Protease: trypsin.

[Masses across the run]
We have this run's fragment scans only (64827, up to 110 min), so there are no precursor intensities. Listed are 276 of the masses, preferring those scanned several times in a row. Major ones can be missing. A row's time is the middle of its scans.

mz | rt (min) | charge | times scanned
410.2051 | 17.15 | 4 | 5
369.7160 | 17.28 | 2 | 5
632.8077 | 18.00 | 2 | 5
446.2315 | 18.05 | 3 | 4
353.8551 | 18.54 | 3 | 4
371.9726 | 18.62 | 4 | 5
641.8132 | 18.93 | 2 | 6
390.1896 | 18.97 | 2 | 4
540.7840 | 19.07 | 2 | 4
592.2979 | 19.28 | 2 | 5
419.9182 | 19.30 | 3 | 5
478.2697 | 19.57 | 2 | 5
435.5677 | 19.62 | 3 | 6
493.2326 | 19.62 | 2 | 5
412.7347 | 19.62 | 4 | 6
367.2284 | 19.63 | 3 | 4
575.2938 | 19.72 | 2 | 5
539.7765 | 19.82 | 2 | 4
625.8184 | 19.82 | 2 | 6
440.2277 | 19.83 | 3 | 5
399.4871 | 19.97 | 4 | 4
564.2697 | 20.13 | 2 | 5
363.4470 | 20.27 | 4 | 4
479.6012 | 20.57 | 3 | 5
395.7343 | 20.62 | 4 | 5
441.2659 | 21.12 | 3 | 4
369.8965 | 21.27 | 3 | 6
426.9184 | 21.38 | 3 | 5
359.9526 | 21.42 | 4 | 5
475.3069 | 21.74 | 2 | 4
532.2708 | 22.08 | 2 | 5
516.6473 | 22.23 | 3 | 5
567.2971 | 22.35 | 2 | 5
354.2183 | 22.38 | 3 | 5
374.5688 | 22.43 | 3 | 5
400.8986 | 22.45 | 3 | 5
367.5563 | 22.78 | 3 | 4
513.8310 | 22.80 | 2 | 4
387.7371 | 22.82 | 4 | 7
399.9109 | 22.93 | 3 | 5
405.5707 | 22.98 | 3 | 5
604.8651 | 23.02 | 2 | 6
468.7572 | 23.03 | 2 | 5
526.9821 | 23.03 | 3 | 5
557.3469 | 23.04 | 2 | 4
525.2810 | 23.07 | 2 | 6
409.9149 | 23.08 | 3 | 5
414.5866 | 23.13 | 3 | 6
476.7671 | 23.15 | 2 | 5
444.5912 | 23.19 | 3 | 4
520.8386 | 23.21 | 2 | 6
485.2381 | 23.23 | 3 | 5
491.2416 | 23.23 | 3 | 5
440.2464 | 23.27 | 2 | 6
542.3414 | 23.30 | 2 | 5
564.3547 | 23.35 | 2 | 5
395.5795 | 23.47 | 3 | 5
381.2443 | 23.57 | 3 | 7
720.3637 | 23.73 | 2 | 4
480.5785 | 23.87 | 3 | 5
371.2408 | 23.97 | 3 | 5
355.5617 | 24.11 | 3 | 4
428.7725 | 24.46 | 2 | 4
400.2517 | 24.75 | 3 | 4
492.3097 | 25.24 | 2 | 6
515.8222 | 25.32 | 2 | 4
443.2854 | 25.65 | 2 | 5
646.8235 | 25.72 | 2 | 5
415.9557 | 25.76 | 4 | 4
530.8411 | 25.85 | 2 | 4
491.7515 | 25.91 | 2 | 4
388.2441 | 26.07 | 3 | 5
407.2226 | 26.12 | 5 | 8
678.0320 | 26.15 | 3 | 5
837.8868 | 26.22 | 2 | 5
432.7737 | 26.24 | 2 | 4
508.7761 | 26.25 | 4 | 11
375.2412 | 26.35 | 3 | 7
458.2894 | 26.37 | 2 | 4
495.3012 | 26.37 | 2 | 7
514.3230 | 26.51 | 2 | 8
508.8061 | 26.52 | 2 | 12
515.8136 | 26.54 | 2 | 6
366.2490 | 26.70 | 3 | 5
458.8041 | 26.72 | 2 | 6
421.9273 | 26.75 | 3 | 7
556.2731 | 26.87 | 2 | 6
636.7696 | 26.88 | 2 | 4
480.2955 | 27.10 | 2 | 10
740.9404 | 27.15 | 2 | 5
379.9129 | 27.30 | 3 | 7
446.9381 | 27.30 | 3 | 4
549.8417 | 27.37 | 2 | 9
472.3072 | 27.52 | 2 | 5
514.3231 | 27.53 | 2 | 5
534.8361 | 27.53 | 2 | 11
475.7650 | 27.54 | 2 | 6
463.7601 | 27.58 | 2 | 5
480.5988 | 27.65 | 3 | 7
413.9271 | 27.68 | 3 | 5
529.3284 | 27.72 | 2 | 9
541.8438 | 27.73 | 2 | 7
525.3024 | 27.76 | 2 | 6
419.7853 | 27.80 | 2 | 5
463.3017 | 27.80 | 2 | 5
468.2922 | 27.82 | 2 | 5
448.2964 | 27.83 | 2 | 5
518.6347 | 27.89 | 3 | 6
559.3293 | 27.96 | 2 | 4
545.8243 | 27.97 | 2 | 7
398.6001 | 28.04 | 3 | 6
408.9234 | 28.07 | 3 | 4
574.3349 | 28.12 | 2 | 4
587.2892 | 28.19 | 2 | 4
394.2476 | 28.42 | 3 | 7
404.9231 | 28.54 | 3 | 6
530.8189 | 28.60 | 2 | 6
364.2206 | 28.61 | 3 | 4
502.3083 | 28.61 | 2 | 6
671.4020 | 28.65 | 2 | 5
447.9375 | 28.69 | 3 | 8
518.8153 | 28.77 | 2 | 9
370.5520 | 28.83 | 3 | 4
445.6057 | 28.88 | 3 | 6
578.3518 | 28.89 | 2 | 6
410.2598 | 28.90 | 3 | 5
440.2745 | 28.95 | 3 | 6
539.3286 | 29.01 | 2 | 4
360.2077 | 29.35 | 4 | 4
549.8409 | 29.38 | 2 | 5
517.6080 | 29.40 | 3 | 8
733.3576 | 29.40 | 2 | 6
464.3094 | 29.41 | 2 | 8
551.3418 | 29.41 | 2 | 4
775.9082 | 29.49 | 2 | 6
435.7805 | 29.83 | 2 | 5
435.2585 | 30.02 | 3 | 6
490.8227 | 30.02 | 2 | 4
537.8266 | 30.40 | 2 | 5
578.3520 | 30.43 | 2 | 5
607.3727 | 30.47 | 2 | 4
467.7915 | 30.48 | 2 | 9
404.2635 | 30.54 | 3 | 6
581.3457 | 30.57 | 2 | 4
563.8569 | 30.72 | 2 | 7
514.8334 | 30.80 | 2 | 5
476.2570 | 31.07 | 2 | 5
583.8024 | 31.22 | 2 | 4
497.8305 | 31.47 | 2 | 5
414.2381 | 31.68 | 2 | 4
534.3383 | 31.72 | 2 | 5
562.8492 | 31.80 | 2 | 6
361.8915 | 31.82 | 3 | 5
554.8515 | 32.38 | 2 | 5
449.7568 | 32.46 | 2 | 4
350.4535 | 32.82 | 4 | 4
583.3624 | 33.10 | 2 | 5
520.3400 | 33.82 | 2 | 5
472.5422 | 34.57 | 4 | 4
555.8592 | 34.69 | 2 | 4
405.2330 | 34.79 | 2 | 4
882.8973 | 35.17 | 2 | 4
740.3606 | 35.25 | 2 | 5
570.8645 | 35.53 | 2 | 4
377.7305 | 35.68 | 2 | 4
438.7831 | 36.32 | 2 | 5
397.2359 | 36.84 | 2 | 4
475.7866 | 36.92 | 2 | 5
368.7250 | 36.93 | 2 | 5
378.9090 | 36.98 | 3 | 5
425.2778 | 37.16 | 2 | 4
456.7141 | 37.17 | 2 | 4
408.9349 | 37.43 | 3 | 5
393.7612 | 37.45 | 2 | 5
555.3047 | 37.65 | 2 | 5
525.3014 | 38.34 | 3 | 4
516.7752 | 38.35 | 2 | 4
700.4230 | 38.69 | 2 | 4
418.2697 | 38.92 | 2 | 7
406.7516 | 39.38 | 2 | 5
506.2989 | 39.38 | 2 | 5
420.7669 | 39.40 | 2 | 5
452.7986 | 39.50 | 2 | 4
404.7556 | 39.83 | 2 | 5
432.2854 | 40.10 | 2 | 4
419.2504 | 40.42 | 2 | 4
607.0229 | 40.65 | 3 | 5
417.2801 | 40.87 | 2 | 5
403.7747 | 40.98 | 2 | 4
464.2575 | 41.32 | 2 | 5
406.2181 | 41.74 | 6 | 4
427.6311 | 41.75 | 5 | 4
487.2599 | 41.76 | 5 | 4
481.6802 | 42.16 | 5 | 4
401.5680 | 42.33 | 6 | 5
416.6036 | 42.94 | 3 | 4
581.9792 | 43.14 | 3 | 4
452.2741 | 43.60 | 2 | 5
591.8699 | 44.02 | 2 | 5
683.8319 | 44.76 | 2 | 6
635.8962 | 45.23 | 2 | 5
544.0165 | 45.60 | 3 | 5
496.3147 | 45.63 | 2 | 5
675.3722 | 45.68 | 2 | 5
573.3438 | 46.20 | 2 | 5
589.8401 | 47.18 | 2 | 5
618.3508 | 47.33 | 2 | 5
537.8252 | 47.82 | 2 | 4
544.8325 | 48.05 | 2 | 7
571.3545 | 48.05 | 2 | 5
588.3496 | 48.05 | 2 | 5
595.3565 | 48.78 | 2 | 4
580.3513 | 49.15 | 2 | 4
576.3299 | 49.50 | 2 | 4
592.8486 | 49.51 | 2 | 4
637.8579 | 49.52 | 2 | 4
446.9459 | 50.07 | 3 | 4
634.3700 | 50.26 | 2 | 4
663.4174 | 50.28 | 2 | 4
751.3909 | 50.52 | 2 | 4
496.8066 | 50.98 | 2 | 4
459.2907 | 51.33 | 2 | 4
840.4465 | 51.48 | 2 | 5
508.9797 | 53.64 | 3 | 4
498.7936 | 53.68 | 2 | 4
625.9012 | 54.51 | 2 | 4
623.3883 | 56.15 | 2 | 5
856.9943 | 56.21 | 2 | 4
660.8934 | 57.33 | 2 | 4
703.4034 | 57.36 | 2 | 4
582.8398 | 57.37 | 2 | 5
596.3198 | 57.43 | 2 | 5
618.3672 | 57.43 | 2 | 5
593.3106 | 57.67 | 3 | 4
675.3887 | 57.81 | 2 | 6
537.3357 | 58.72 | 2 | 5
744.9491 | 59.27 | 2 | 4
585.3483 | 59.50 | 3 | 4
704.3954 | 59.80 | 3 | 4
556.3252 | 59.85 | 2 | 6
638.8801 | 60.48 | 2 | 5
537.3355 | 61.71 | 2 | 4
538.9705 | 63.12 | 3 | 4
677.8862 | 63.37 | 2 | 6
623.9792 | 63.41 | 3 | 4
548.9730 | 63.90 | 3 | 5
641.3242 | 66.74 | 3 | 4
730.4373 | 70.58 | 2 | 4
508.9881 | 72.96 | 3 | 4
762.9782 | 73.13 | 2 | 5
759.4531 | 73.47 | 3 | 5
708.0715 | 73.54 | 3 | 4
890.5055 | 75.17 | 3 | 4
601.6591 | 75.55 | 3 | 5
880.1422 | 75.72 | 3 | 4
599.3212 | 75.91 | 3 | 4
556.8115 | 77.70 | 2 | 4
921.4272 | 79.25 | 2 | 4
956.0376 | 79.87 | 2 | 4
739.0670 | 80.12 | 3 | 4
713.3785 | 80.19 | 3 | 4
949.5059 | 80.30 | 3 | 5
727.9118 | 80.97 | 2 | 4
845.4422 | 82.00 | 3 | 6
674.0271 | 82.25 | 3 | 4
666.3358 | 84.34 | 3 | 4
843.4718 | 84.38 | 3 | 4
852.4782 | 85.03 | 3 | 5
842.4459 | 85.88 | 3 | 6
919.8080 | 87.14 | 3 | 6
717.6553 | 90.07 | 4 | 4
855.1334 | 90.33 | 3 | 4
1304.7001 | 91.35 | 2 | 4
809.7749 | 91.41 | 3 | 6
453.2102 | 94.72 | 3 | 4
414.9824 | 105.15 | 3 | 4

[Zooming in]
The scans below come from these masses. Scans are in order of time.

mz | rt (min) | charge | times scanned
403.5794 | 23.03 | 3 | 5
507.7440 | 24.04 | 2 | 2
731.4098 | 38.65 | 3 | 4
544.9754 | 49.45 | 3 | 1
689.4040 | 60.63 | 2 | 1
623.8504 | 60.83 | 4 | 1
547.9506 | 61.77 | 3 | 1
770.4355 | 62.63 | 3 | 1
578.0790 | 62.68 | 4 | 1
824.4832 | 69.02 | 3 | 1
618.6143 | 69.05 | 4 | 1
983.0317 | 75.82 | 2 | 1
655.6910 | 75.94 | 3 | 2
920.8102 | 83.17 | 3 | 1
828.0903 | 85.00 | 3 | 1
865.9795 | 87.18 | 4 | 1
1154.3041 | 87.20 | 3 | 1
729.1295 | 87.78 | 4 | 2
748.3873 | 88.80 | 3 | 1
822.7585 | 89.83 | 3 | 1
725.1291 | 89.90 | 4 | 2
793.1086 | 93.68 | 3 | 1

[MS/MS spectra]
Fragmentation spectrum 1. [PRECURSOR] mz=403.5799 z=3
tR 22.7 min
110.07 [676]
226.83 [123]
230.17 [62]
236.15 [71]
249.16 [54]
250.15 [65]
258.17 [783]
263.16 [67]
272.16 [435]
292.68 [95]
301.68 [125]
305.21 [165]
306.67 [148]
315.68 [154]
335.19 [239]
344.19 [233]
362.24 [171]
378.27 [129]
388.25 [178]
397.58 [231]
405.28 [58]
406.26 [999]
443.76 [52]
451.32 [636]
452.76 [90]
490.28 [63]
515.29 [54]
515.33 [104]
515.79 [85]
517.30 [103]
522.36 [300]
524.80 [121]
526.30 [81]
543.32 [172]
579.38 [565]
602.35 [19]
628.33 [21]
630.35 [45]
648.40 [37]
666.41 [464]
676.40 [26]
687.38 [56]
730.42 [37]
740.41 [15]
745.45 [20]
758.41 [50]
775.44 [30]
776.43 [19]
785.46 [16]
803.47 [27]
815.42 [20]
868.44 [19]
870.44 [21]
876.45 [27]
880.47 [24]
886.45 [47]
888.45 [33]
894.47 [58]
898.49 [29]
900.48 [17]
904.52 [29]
Assignments: -
Proposed sequence: no confident match

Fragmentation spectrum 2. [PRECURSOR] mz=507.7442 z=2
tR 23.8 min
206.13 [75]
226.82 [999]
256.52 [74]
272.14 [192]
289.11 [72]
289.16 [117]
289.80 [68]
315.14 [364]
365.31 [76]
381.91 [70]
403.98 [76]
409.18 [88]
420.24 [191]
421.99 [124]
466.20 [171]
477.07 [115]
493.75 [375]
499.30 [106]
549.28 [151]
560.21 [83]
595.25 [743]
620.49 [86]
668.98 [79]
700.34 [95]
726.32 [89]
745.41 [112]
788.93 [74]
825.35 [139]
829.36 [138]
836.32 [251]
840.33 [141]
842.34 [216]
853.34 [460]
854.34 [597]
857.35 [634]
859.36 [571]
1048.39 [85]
Assignments: -
Proposed sequence: no confident match

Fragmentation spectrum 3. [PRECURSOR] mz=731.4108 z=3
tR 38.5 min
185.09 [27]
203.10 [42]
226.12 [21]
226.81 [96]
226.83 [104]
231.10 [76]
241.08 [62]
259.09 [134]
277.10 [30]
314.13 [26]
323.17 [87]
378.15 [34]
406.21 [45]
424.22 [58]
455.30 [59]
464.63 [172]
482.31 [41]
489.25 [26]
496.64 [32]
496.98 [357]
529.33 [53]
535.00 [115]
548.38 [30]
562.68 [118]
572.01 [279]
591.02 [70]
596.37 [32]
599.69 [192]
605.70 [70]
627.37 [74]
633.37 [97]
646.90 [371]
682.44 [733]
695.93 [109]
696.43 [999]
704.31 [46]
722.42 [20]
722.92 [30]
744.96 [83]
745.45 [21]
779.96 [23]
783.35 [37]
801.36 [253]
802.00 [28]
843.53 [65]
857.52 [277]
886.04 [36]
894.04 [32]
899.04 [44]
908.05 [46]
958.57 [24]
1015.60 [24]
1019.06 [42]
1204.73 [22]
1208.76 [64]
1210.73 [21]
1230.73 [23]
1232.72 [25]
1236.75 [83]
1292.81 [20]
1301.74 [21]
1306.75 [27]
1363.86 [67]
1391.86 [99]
Assignments: 696.43 -> b8++, 646.90 -> b7++, 857.52 -> b11++, 801.36 -> y7, 259.09 -> y2-H2O, 1391.86 -> b8, 323.17 -> internal-PPQ, 744.96 -> b9++, 1363.86 -> a8, 424.22 -> internal-PPQT, 704.31 -> y6, 908.05 -> b12++, 899.04 -> b12-H2O++, 783.35 -> y7-H2O, 378.15 -> y3, 277.10 -> y2, 958.57 -> b13++
Proposed sequence: (+304.21)-RK(+304.21)PSGTGVPPQTTEE (high)

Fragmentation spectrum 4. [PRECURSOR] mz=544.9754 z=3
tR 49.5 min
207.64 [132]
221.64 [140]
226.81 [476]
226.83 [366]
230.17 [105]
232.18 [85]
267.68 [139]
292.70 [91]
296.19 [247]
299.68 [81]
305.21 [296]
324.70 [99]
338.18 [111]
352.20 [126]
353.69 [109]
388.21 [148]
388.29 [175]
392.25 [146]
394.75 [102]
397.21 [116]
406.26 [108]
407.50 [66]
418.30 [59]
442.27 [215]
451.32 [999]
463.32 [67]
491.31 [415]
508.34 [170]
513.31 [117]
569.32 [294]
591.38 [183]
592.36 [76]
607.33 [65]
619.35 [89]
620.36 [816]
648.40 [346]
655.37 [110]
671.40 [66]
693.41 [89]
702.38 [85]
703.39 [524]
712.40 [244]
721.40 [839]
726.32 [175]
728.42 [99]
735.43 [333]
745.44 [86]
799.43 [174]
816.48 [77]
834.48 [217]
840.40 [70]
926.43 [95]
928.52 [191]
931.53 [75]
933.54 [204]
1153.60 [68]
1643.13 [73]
Assignments: 451.32 -> y1, 721.40 -> b4, 620.36 -> b3, 703.39 -> b4-H2O, 491.31 -> b2, 648.40 -> y4-CH4SO, 735.43 -> y5-CH4SO, 305.21 -> whole tag, 712.40 -> y4, 834.48 -> b5, 591.38 -> y3-CH4SO, 799.43 -> y5, 392.25 -> b1, 267.68 -> y2-CH4SO++, 655.37 -> y3, 693.41 -> a4, 299.68 -> y2++, 816.48 -> b5-H2O, 592.36 -> a3, 463.32 -> a2
Proposed sequence: (+304.21)-SVETLSGGM(+15.99)K(+304.21) (very high)

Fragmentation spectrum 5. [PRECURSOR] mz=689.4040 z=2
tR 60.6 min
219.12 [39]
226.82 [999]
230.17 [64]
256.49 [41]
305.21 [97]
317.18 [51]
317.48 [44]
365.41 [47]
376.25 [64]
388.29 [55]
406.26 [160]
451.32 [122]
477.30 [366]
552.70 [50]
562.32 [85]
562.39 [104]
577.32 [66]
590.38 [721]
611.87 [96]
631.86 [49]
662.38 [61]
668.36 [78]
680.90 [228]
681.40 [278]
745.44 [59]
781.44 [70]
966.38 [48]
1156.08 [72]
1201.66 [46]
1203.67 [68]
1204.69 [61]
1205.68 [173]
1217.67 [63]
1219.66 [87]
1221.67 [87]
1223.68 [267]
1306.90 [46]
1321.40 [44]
Assignments: -
Proposed sequence: unknown

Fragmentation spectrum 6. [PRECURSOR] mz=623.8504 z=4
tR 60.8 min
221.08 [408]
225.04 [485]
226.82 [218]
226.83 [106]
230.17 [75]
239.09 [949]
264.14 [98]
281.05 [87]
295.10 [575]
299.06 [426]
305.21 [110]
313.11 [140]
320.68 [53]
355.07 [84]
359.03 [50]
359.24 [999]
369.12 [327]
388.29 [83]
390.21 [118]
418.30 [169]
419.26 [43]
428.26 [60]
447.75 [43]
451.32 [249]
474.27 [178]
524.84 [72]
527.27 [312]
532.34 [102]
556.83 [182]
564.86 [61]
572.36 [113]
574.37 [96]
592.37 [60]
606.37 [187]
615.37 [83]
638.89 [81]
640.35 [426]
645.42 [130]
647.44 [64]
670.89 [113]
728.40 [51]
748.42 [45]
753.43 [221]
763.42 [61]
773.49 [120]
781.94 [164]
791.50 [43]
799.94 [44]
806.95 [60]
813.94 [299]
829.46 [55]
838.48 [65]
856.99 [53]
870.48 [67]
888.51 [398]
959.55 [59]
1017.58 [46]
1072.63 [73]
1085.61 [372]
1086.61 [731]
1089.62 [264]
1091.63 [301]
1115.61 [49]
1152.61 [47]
Assignments: 640.35 -> y5, 527.27 -> y4, 813.94 -> b9++, 753.43 -> y6, 606.37 -> b5++, 556.83 -> b4++, 418.30 -> b1, 390.21 -> y3, 670.89 -> b6++, 305.21 -> whole tag, 264.14 -> y4++, 870.48 -> b10++, 320.68 -> y5++, 728.40 -> b7++, 1152.61 -> y10
Proposed sequence: (+304.21)-LM(+15.99)DK(+304.21)VEN(+0.98)GNIILHTNR (high)

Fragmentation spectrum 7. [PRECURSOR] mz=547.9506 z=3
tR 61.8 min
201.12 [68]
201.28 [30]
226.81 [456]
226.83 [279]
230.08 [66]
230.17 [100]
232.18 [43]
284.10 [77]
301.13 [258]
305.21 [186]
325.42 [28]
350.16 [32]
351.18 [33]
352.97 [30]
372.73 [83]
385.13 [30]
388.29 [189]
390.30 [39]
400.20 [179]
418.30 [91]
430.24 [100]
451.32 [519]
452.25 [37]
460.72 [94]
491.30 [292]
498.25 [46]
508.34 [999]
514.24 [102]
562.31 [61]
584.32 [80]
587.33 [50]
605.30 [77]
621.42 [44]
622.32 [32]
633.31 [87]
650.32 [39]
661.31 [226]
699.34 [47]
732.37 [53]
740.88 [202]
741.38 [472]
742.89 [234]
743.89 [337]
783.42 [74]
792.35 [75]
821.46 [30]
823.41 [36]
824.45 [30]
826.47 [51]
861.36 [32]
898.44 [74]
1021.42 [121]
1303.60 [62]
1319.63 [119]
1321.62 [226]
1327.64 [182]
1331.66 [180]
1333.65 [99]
Assignments: 508.34 -> y2, 451.32 -> y1, 301.13 -> b2, 661.31 -> b5, 305.21 -> whole tag, 400.20 -> b3, 1021.42 -> b9, 514.24 -> b4, 633.31 -> a5, 792.35 -> b6, 230.08 -> internal-GGD, 621.42 -> y3, 351.18 -> internal-HVN
Proposed sequence: YHVNFMGGDLGK(+304.21) (very high)

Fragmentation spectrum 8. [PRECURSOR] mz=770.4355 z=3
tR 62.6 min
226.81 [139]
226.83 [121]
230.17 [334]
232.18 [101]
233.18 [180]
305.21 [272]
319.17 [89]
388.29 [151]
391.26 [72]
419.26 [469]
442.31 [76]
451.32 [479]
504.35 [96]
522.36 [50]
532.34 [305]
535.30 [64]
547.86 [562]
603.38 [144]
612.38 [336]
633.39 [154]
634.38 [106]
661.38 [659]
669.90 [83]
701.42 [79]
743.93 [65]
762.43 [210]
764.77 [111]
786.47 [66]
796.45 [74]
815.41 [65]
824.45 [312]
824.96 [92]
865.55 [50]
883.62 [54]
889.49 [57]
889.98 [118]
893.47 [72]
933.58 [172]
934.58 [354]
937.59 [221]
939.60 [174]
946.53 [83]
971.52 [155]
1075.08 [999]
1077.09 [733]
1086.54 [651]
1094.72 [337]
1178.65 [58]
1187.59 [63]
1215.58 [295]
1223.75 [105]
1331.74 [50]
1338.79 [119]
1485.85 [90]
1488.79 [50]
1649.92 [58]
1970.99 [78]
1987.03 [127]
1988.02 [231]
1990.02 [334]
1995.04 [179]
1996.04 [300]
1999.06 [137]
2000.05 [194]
Assignments: 661.38 -> b3, 1086.54 -> b6, 547.86 -> y4++, 451.32 -> y1, 419.26 -> b1, 1094.72 -> y4, 612.38 -> y5++, 824.45 -> b4, 532.34 -> b2, 1215.58 -> b7, 305.21 -> whole tag, 971.52 -> b5, 633.39 -> a3, 603.38 -> y5-H2O++, 1338.79 -> y6, 889.98 -> y9++ 13C, 764.77 -> p-NH3+++, 1223.75 -> y5, 504.35 -> a2, 824.96 -> y8++, 1485.85 -> y7, 669.90 -> y6++, 442.31 -> y2++, 796.45 -> a4, 391.26 -> a1, 1187.59 -> a7, 889.49 -> y9++, 883.62 -> y2
Proposed sequence: (+304.21)-NLEYFDEPNK(+304.21)K(+304.21) (very high)

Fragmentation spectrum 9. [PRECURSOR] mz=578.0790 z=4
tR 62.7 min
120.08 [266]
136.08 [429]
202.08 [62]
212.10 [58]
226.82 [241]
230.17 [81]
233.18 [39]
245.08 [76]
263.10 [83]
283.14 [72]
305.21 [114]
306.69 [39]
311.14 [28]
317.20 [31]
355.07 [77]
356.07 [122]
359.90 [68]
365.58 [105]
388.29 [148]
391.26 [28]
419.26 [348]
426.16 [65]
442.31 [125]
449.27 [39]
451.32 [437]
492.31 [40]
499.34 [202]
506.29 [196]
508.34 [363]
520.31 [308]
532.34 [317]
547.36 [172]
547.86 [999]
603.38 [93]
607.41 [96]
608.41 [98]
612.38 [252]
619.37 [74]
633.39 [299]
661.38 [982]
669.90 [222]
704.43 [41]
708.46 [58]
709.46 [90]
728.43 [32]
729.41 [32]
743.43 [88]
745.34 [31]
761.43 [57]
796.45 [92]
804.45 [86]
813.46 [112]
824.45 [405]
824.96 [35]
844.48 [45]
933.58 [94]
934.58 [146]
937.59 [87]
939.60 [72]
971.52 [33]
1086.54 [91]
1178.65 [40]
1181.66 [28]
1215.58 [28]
Same neutral mass as scan 8, at another charge and at about the same time. Shared peaks include scan 8's b6, b7, y1, y2++, y4++, y5++, y6++ and y8++.
Assignments: 547.86 -> y4++, 661.38 -> b3, 451.32 -> y1, 136.08 -> imm Y, 824.45 -> b4, 419.26 -> b1, 532.34 -> b2, 633.39 -> a3, 120.08 -> imm F, 612.38 -> y5++, 669.90 -> y6++, 499.34 -> y3++, 442.31 -> y2++, 305.21 -> whole tag, 365.58 -> y4+++, 603.38 -> y5-H2O++, 796.45 -> a4, 1086.54 -> b6, 743.43 -> y7++, 263.10 -> internal-FD, 245.08 -> internal-DE, 283.14 -> internal-YF-CO, 426.16 -> internal-YFD, 212.10 -> internal-PN, 824.96 -> y8++, 971.52 -> b5, 391.26 -> a1, 1215.58 -> b7, 311.14 -> internal-YF
Proposed sequence: (+304.21)-NLEYFDEPNK(+304.21)K(+304.21) (very high)

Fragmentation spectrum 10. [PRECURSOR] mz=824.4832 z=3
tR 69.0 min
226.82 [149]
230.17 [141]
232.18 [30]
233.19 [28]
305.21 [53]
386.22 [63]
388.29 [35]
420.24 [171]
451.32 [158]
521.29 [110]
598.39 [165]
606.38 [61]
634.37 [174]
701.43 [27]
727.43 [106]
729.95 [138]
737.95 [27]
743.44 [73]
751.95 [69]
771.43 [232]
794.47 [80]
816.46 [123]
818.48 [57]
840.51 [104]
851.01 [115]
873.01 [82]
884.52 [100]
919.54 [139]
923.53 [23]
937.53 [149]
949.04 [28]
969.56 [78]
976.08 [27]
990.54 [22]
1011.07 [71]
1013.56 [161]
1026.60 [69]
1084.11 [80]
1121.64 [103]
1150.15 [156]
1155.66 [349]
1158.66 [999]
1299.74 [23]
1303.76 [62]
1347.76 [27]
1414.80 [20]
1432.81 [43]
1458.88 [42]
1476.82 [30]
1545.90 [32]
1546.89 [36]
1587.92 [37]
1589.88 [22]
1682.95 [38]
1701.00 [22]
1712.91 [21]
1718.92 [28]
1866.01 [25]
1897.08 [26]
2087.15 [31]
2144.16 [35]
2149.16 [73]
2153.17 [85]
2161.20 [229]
Assignments: 771.43 -> b4, 634.37 -> b3, 420.24 -> b1, 598.39 -> y2, 1013.56 -> b6, 451.32 -> y1, 937.53 -> b11++, 919.54 -> y10++, 729.95 -> y7++, 816.46 -> b9++, 851.01 -> y9++, 521.29 -> b2, 727.43 -> y3, 840.51 -> y4, 884.52 -> b5, 873.01 -> b10++, 794.47 -> y8++, 969.56 -> y5, 743.44 -> b8-NH3++, 1011.07 -> b12++, 751.95 -> b8++, 1026.60 -> y12++, 386.22 -> b4++, 606.38 -> a3, 818.48 -> p-H2O+++, 305.21 -> whole tag, 1458.88 -> y7, 1587.92 -> y8, 976.08 -> y11++, 701.43 -> y6++, 1701.00 -> y9
Proposed sequence: (+304.21)-DTLHLEGK(+304.21)ELEFK(+304.21) (very high)

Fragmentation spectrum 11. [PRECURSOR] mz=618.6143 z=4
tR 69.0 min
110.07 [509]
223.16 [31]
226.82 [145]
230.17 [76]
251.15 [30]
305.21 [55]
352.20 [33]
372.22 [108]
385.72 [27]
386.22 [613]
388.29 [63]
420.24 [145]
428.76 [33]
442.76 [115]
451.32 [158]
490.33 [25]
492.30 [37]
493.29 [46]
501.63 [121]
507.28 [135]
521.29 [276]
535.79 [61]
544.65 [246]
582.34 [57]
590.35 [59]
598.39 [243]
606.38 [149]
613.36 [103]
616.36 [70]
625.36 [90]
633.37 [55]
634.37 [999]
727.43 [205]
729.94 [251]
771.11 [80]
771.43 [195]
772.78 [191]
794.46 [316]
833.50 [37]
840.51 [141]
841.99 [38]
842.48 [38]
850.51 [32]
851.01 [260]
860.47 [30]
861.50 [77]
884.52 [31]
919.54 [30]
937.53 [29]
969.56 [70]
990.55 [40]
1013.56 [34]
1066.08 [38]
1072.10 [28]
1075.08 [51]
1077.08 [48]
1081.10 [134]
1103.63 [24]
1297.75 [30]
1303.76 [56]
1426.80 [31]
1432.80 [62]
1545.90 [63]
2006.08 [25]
The same neutral mass as scan 10, at another charge and at about the same time. Recurring here: scan 10's y2, y3, y4, y5, y7++, y8++, y9++ and y10++.
Assignments: 634.37 -> b3, 386.22 -> b4++, 110.07 -> imm H, 794.46 -> y8++, 521.29 -> b2, 851.01 -> y9++, 729.94 -> y7++, 544.65 -> b9+++, 598.39 -> y2, 727.43 -> y3, 771.43 -> b4, 451.32 -> y1, 606.38 -> a3, 420.24 -> b1, 840.51 -> y4, 507.28 -> b6++, 501.63 -> b8+++, 442.76 -> b5++, 613.36 -> y10+++, 625.36 -> b11+++, 616.36 -> b3-H2O, 969.56 -> y5, 535.79 -> b7++, 582.34 -> b10+++, 305.21 -> whole tag, 493.29 -> a2, 1013.56 -> b6, 352.20 -> internal-TLH, 223.16 -> internal-LH-CO, 884.52 -> b5, 251.15 -> internal-LH, 919.54 -> y10++, 937.53 -> b11++, 490.33 -> internal-GK(+304.21)
Proposed sequence: (+304.21)-DTLHLEGK(+304.21)ELEFK(+304.21) (very high)

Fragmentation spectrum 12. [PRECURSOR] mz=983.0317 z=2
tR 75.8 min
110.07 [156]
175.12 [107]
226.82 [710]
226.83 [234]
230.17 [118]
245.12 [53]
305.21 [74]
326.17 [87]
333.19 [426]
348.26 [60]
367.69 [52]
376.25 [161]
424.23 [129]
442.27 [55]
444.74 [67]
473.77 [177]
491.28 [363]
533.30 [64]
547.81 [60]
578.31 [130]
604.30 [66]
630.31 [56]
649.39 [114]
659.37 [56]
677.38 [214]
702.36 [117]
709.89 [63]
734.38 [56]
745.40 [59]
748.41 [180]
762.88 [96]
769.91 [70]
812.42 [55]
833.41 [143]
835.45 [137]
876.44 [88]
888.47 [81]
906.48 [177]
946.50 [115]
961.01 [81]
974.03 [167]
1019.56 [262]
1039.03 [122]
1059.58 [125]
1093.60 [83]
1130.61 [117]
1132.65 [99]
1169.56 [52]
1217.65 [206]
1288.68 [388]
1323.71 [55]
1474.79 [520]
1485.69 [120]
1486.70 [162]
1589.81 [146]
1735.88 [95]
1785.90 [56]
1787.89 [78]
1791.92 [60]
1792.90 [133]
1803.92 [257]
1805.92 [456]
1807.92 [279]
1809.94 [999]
Assignments: 1474.79 -> y15, 333.19 -> y3, 1288.68 -> y13, 491.28 -> b2, 1019.56 -> b8, 677.38 -> b4, 1217.65 -> y12, 748.41 -> b5, 906.48 -> b7, 974.03 -> p-H2O++, 376.25 -> b1, 1589.81 -> y16, 833.41 -> y8, 835.45 -> b6, 578.31 -> b3, 1059.58 -> y10, 1130.61 -> y11, 946.50 -> y9, 649.39 -> a4, 175.12 -> y1, 1132.65 -> b9, 888.47 -> b7-H2O, 305.21 -> whole tag, 604.30 -> y6, 348.26 -> a1, 659.37 -> b4-H2O, 245.12 -> y2-NH3
Proposed sequence: (+304.21)-ADSVASALITQGVDASR (very high)
Probable second peptide in the scan: (+304.21)-HYEIVFMVHPDQSEQVPGMIER (3+), giving 702.36 -> y6, 734.38 -> b3, 1093.60 -> b6, 1323.71 -> b8, 1485.69 -> y13

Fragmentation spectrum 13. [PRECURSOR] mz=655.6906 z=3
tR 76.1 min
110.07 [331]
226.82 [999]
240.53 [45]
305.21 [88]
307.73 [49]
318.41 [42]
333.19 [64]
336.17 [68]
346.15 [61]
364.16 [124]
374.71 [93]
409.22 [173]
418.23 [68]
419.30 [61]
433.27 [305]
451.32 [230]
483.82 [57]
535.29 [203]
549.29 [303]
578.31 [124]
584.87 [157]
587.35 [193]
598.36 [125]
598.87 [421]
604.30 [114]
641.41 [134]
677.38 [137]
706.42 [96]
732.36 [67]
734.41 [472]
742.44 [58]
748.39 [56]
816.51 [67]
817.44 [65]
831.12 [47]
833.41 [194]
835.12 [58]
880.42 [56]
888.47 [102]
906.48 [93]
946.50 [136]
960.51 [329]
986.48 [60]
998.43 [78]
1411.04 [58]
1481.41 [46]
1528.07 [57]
The same neutral mass as scan 12, in a different charge state and at about the same time. The peaks in common include scan 12's b3, b4, b7, y3, y6, y8 and y9.
Assignments: 833.41 -> y8, 677.38 -> b4, 946.50 -> y9, 578.31 -> b3, 604.30 -> y6, 888.47 -> b7-H2O, 906.48 -> b7, 305.21 -> whole tag, 732.36 -> y7, 817.44 -> b6-H2O, 333.19 -> y3
Proposed sequence: (+304.21)-ADSVASALITQGVDASR (very high)

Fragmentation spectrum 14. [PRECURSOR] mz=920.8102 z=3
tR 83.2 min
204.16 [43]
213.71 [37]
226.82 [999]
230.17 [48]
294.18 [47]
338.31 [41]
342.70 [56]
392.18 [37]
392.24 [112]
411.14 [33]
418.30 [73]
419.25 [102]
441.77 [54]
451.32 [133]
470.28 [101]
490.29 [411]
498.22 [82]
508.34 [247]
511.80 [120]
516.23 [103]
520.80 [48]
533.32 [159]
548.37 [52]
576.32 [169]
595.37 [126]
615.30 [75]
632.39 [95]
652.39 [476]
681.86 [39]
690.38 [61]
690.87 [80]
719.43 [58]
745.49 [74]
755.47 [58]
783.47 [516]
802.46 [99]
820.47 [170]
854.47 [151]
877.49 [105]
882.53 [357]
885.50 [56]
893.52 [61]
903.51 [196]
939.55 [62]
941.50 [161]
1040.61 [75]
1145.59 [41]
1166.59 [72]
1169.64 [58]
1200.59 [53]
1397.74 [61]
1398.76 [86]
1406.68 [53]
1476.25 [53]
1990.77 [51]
Assignments: 783.47 -> b5, 652.39 -> y4, 490.29 -> b2, 882.53 -> b6, 508.34 -> y2, 941.50 -> y7, 854.47 -> y6, 451.32 -> y1, 595.37 -> y3, 419.25 -> b1, 1040.61 -> b8, 939.55 -> b7, 755.47 -> a5, 1169.64 -> b9, 392.18 -> internal-LDY
Proposed sequence: (+304.21)-NAPPVVGTELDYMQSAMGSGK(+304.21) (very high)

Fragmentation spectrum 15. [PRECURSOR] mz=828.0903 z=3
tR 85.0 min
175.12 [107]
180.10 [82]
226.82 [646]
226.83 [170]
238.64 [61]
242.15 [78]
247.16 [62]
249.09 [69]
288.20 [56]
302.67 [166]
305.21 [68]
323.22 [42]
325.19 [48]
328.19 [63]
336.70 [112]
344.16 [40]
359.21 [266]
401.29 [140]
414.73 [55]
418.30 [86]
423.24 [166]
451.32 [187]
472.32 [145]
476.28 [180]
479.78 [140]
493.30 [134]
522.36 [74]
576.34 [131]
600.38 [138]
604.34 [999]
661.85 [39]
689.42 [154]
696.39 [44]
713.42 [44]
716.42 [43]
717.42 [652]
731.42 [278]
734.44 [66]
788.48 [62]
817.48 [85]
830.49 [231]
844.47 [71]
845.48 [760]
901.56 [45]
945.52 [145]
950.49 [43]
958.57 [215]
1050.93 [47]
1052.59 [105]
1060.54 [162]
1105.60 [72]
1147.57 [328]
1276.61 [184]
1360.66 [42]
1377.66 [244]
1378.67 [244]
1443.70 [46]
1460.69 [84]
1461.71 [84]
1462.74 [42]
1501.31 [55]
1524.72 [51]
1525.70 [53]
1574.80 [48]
Assignments: 604.34 -> b3, 845.48 -> b5, 717.42 -> b4, 1147.57 -> y10, 731.42 -> y6, 1378.67 -> y12 13C, 1377.66 -> y12, 830.49 -> y7, 958.57 -> b6, 1276.61 -> y11, 476.28 -> b2, 1060.54 -> y9, 689.42 -> a4, 472.32 -> y4, 945.52 -> y8, 401.29 -> y3, 600.38 -> y5, 576.34 -> a3, 175.12 -> y1, 817.48 -> a5, 1460.69 -> y13-CH4SO, 1461.71 -> y13-CH4SO 13C, 242.15 -> internal-QL, 1105.60 -> b7, 249.09 -> internal-M(+15.99)T, 305.21 -> whole tag, 288.20 -> y2
Proposed sequence: (+304.21)-GNQLQLM(+15.99)TESDDVMQALIR (very high)

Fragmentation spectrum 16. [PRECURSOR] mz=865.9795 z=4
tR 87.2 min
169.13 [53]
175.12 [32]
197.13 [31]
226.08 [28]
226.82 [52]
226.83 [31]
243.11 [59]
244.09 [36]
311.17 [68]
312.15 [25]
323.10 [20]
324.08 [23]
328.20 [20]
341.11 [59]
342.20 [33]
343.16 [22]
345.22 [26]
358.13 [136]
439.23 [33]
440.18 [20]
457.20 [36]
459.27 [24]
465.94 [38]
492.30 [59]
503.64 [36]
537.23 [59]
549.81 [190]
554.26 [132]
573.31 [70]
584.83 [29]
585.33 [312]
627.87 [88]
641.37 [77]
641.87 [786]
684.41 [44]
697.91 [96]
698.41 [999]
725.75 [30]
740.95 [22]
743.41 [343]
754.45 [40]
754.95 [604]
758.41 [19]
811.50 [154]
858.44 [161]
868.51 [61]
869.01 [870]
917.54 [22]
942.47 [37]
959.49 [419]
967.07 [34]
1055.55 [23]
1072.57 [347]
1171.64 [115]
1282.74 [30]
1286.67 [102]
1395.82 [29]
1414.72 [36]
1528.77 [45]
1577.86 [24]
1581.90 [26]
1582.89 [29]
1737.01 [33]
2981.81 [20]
Assignments: 698.41 -> b7++, 869.01 -> b10++, 641.87 -> b6++, 754.95 -> b8++, 959.49 -> y9, 1072.57 -> y10, 743.41 -> y7, 585.33 -> b5++, 549.81 -> b4++, 858.44 -> y8, 811.50 -> b9++, 358.13 -> internal-NQD, 554.26 -> internal-PVNQD, 1171.64 -> y11, 1286.67 -> y12, 573.31 -> y5, 311.17 -> internal-PVN, 243.11 -> internal-NQ, 492.30 -> b3++, 169.13 -> internal-PV-CO, 1528.77 -> y14, 942.47 -> y9-NH3, 244.09 -> internal-QD, 1414.72 -> y13, 457.20 -> internal-VNQD, 967.07 -> b12++, 439.23 -> internal-PVNQ, 1737.01 -> b10, 342.20 -> internal-ILD, 175.12 -> y1, 197.13 -> internal-PV, 1282.74 -> b6, 1395.82 -> b7, 345.22 -> y3, 312.15 -> internal-DPV, 459.27 -> y4, 1055.55 -> y10-NH3, 343.16 -> internal-QDV, 917.54 -> b11++, 328.20 -> y3-NH3
Proposed sequence: (+304.21)-MK(+304.21)DDAIIILDPVNQDVITDGLNNGIR (very high)

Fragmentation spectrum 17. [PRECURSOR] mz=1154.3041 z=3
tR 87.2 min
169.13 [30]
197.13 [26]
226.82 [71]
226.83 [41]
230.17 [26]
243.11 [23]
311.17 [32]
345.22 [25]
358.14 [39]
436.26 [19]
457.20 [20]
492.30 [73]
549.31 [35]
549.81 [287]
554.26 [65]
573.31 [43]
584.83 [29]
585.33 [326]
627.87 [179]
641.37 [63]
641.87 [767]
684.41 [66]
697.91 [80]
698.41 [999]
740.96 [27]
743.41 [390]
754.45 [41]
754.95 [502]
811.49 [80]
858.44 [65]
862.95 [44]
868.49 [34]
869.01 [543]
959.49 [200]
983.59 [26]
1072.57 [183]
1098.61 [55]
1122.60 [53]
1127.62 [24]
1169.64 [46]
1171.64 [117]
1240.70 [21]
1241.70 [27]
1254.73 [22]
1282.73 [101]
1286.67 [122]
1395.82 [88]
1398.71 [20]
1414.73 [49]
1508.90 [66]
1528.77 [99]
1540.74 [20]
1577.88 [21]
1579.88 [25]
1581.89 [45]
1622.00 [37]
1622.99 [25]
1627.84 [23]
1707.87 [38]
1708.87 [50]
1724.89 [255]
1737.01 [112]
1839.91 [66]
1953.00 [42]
The same neutral mass as scan 16, at another charge and at about the same time. Shared peaks include scan 16's y7, y8, y9, y10, y11, y12, y13 and y14.
Assignments: 698.41 -> b7++, 641.87 -> b6++, 869.01 -> b10++, 754.95 -> b8++, 743.41 -> y7, 585.33 -> b5++, 549.81 -> b4++, 1724.89 -> y16, 959.49 -> y9, 1072.57 -> y10, 1286.67 -> y12, 1171.64 -> y11, 1737.01 -> b10, 1282.73 -> b6, 1528.77 -> y14, 1395.82 -> b7, 811.49 -> b9++, 492.30 -> b3++, 1508.90 -> b8, 1839.91 -> y17, 858.44 -> y8, 554.26 -> internal-PVNQD, 1098.61 -> b4, 1708.87 -> y16-NH3 13C, 1414.73 -> y13, 1169.64 -> b5, 862.95 -> y16++, 573.31 -> y5, 1953.00 -> y18, 358.14 -> internal-NQD, 1707.87 -> y16-NH3, 311.17 -> internal-PVN, 169.13 -> internal-PV-CO, 983.59 -> b3, 197.13 -> internal-PV, 345.22 -> y3, 1627.84 -> y15, 243.11 -> internal-NQ, 1254.73 -> a6, 457.20 -> internal-VNQD, 436.26 -> b1
Proposed sequence: (+304.21)-MK(+304.21)DDAIIILDPVNQDVITDGLNNGIR (very high)

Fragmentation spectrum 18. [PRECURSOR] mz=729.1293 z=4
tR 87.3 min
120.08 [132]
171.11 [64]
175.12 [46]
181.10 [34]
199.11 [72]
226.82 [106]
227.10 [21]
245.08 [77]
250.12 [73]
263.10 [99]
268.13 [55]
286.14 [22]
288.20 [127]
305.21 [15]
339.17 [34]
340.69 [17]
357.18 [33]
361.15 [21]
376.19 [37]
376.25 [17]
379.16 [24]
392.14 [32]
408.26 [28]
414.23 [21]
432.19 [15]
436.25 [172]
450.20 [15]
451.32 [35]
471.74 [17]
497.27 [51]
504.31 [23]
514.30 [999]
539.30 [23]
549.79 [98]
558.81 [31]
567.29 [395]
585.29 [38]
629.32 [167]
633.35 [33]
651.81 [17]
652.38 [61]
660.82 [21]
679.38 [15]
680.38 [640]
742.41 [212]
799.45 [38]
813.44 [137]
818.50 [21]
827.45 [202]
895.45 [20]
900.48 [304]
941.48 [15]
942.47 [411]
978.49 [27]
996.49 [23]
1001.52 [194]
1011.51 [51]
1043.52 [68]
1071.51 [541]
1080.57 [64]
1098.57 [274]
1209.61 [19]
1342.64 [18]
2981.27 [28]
Assignments: 1001.52 -> y15-NH3++, 120.08 -> imm F, 497.27 -> y10+++, 451.32 -> y1, 633.35 -> b3, 558.81 -> y7++, 978.49 -> b6-H2O, 504.31 -> b2, 996.49 -> b6, 818.50 -> y5-CH4SO, 895.45 -> b5, 376.25 -> b1, 305.21 -> whole tag
Proposed sequence: (+304.21)-AQEFDTILSDIEMPHM(+15.99)NGLK(+304.21) (high)

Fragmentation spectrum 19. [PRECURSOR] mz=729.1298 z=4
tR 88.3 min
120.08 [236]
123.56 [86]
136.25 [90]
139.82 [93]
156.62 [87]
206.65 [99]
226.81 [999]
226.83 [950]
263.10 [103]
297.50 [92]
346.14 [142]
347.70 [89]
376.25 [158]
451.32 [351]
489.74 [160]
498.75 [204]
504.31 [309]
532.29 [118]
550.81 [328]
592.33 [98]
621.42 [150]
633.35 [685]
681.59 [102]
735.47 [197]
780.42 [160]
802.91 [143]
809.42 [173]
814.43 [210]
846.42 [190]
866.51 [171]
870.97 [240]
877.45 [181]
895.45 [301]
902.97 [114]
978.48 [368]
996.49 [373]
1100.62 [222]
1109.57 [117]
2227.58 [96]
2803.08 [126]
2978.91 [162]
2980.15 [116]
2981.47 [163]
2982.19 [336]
The same precursor as scan 18. A modification may sit on another residue here, which would move the fragments between the two sites. The peaks in common include that scan's b1, b2, b3, b5, b6 and y1.
Assignments: 633.35 -> b3, 996.49 -> b6, 978.48 -> b6-H2O, 451.32 -> y1, 550.81 -> y7++, 504.31 -> b2, 895.45 -> b5, 870.97 -> y13-CH4SO++, 120.08 -> imm F, 1100.62 -> y7, 735.47 -> y4, 846.42 -> y12++, 866.51 -> y5, 780.42 -> b4, 376.25 -> b1, 621.42 -> y3, 802.91 -> y11++, 1109.57 -> b7, 902.97 -> y13++, 263.10 -> internal-FD
Proposed sequence: (+304.21)-AQEFDTILSDIEM(+15.99)PHMNGLK(+304.21) (very high)

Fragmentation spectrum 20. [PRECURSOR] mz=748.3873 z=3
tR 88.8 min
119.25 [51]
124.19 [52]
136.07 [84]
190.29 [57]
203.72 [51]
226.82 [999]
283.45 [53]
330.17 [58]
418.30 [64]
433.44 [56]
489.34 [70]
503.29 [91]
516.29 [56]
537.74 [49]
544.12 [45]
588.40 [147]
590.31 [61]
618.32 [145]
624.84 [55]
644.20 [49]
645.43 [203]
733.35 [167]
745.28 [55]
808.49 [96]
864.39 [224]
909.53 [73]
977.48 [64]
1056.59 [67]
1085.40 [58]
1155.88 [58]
Assignments: 864.39 -> y8, 645.43 -> b4, 733.35 -> y7, 588.40 -> b3, 618.32 -> y6, 808.49 -> b5, 503.29 -> y5, 136.07 -> imm Y, 909.53 -> b6, 489.34 -> b2, 418.30 -> b1, 977.48 -> y9, 330.17 -> internal-TLD
Proposed sequence: (+304.21)-LAVGYTLDELMN(+0.98)DITGGR (very high)

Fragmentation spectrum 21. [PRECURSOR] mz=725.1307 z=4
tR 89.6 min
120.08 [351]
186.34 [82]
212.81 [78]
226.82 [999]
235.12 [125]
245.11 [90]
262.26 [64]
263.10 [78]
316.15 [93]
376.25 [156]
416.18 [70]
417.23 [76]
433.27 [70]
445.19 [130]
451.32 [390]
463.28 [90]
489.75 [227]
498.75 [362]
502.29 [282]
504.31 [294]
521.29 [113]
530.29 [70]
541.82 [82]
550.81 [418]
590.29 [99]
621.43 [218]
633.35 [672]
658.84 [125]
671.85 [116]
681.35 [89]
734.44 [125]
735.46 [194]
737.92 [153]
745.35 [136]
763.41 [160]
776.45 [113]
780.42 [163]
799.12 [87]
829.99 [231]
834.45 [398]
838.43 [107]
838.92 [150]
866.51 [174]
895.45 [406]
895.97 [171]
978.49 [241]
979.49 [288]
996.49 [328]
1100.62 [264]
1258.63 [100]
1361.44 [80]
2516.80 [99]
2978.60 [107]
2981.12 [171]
Compared with scan 18, this peptide measures about 15.99 Da lighter. Shared peaks include scan 18's b1, b2, b3, b5, b6 and y1. Shifted by that mass, divided by the ion's charge: scan 18's y7++ to 550.81.
Assignments: 633.35 -> b3, 550.81 -> y7++, 895.45 -> b5, 451.32 -> y1, 120.08 -> imm F, 996.49 -> b6, 504.31 -> b2, 979.49 -> b6-NH3, 502.29 -> y6++, 1100.62 -> y7, 978.49 -> b6-H2O, 621.43 -> y3, 735.46 -> y4, 866.51 -> y5, 780.42 -> b4, 376.25 -> b1, 445.19 -> internal-SDIE, 235.12 -> internal-PH, 671.85 -> y9-H2O++, 838.43 -> y12++, 316.15 -> internal-LSD, 263.10 -> internal-FD
Proposed sequence: (+304.21)-AQEFDTILSDIEMPHMNGLK(+304.21) (very high)

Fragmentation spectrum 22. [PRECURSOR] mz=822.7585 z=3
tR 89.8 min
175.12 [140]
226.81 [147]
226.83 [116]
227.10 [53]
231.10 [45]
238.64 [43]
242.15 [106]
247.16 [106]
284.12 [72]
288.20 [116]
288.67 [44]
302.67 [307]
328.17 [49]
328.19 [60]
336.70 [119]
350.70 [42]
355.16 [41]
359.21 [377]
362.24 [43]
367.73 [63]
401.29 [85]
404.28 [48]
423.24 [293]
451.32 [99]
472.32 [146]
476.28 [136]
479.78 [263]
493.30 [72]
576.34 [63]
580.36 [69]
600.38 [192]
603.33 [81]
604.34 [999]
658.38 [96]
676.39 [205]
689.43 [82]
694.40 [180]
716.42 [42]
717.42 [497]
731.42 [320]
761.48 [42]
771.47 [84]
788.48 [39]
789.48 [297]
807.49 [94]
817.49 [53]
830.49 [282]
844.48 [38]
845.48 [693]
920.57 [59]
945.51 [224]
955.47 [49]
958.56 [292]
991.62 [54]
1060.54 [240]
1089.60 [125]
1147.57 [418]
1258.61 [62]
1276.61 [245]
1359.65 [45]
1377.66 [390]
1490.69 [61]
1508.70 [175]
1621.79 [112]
Compared with scan 15, the neutral mass is about 16.00 Da lighter. The peaks in common include scan 15's y5, y6, y7, y8, y9, y10, y11 and y12. Shifted by that mass: scan 15's b7 to 1089.60.
Assignments: 604.34 -> b3, 845.48 -> b5, 717.42 -> b4, 1147.57 -> y10, 1377.66 -> y12, 731.42 -> y6, 958.56 -> b6, 830.49 -> y7, 1276.61 -> y11, 1060.54 -> y9, 945.51 -> y8, 600.38 -> y5, 1508.70 -> y13, 472.32 -> y4, 175.12 -> y1, 476.28 -> b2, 1089.60 -> b7, 288.20 -> y2, 1621.79 -> y14, 242.15 -> internal-QL, 401.29 -> y3, 689.43 -> a4, 576.34 -> a3, 1258.61 -> y11-H2O, 1490.69 -> y13-H2O, 817.49 -> a5, 231.10 -> internal-TE, 1359.65 -> y12-H2O, 362.24 -> b1
Proposed sequence: (+304.21)-GNQLQLMTESDDVMQALIR (very high)
Probable second peptide in the scan: (+304.21)-VNASLPEGATPDTVTLEQAVALINEK(+304.21) (4+), giving 451.32 -> y1, 580.36 -> y2, 676.39 -> b4, 694.40 -> y3, 789.48 -> b5, 807.49 -> y4, 920.57 -> y5

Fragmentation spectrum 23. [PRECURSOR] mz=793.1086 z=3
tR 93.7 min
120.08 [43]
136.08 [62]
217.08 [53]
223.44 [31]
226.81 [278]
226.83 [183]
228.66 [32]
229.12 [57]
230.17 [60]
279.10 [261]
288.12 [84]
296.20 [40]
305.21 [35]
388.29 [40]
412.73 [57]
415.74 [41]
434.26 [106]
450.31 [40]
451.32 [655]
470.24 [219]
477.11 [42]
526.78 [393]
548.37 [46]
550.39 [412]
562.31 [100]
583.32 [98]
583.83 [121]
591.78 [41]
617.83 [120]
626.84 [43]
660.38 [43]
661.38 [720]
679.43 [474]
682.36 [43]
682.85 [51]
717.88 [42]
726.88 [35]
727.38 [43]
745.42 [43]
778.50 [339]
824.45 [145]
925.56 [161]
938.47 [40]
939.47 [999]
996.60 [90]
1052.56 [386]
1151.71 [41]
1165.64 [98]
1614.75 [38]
Assignments: 939.47 -> b6, 661.38 -> b4, 451.32 -> y1, 679.43 -> y3, 550.39 -> y2, 1052.56 -> b7, 778.50 -> y4, 279.10 -> internal-YD, 925.56 -> y5, 824.45 -> b5, 434.26 -> b1, 562.31 -> b3, 1165.64 -> b8, 996.60 -> y6, 288.12 -> internal-SEA, 136.08 -> imm Y, 229.12 -> internal-DL, 217.08 -> internal-SE, 120.08 -> imm F, 305.21 -> whole tag
Proposed sequence: (+304.21)-Q(+0.98)AGVYDLLSEAFVEVK(+304.21) (very high)

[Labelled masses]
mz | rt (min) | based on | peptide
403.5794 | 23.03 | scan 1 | unknown
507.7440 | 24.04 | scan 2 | unknown
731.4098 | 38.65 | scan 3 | (+304.21)-RK(+304.21)PSGTGVPPQTTEE
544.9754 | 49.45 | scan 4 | (+304.21)-SVETLSGGM(+15.99)K(+304.21)
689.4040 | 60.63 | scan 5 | unknown
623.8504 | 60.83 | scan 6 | (+304.21)-LM(+15.99)DK(+304.21)VEN(+0.98)GNIILHTNR
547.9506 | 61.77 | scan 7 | YHVNFMGGDLGK(+304.21)
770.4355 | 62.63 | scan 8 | (+304.21)-NLEYFDEPNK(+304.21)K(+304.21)
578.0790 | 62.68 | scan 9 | (+304.21)-NLEYFDEPNK(+304.21)K(+304.21)
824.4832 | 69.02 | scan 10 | (+304.21)-DTLHLEGK(+304.21)ELEFK(+304.21)
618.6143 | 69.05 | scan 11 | (+304.21)-DTLHLEGK(+304.21)ELEFK(+304.21)
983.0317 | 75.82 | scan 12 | (+304.21)-ADSVASALITQGVDASR
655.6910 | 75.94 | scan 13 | (+304.21)-ADSVASALITQGVDASR
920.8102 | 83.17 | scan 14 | (+304.21)-NAPPVVGTELDYMQSAMGSGK(+304.21)
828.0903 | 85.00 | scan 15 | (+304.21)-GNQLQLM(+15.99)TESDDVMQALIR
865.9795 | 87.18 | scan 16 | (+304.21)-MK(+304.21)DDAIIILDPVNQDVITDGLNNGIR
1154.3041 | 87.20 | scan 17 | (+304.21)-MK(+304.21)DDAIIILDPVNQDVITDGLNNGIR
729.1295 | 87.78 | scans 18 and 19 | (+304.21)-AQEFDTILSDIEM(+15.99)PHMNGLK(+304.21)
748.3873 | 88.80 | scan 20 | (+304.21)-LAVGYTLDELMN(+0.98)DITGGR
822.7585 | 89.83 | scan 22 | (+304.21)-GNQLQLMTESDDVMQALIR
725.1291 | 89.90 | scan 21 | (+304.21)-AQEFDTILSDIEMPHMNGLK(+304.21)
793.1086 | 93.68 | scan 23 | (+304.21)-Q(+0.98)AGVYDLLSEAFVEVK(+304.21)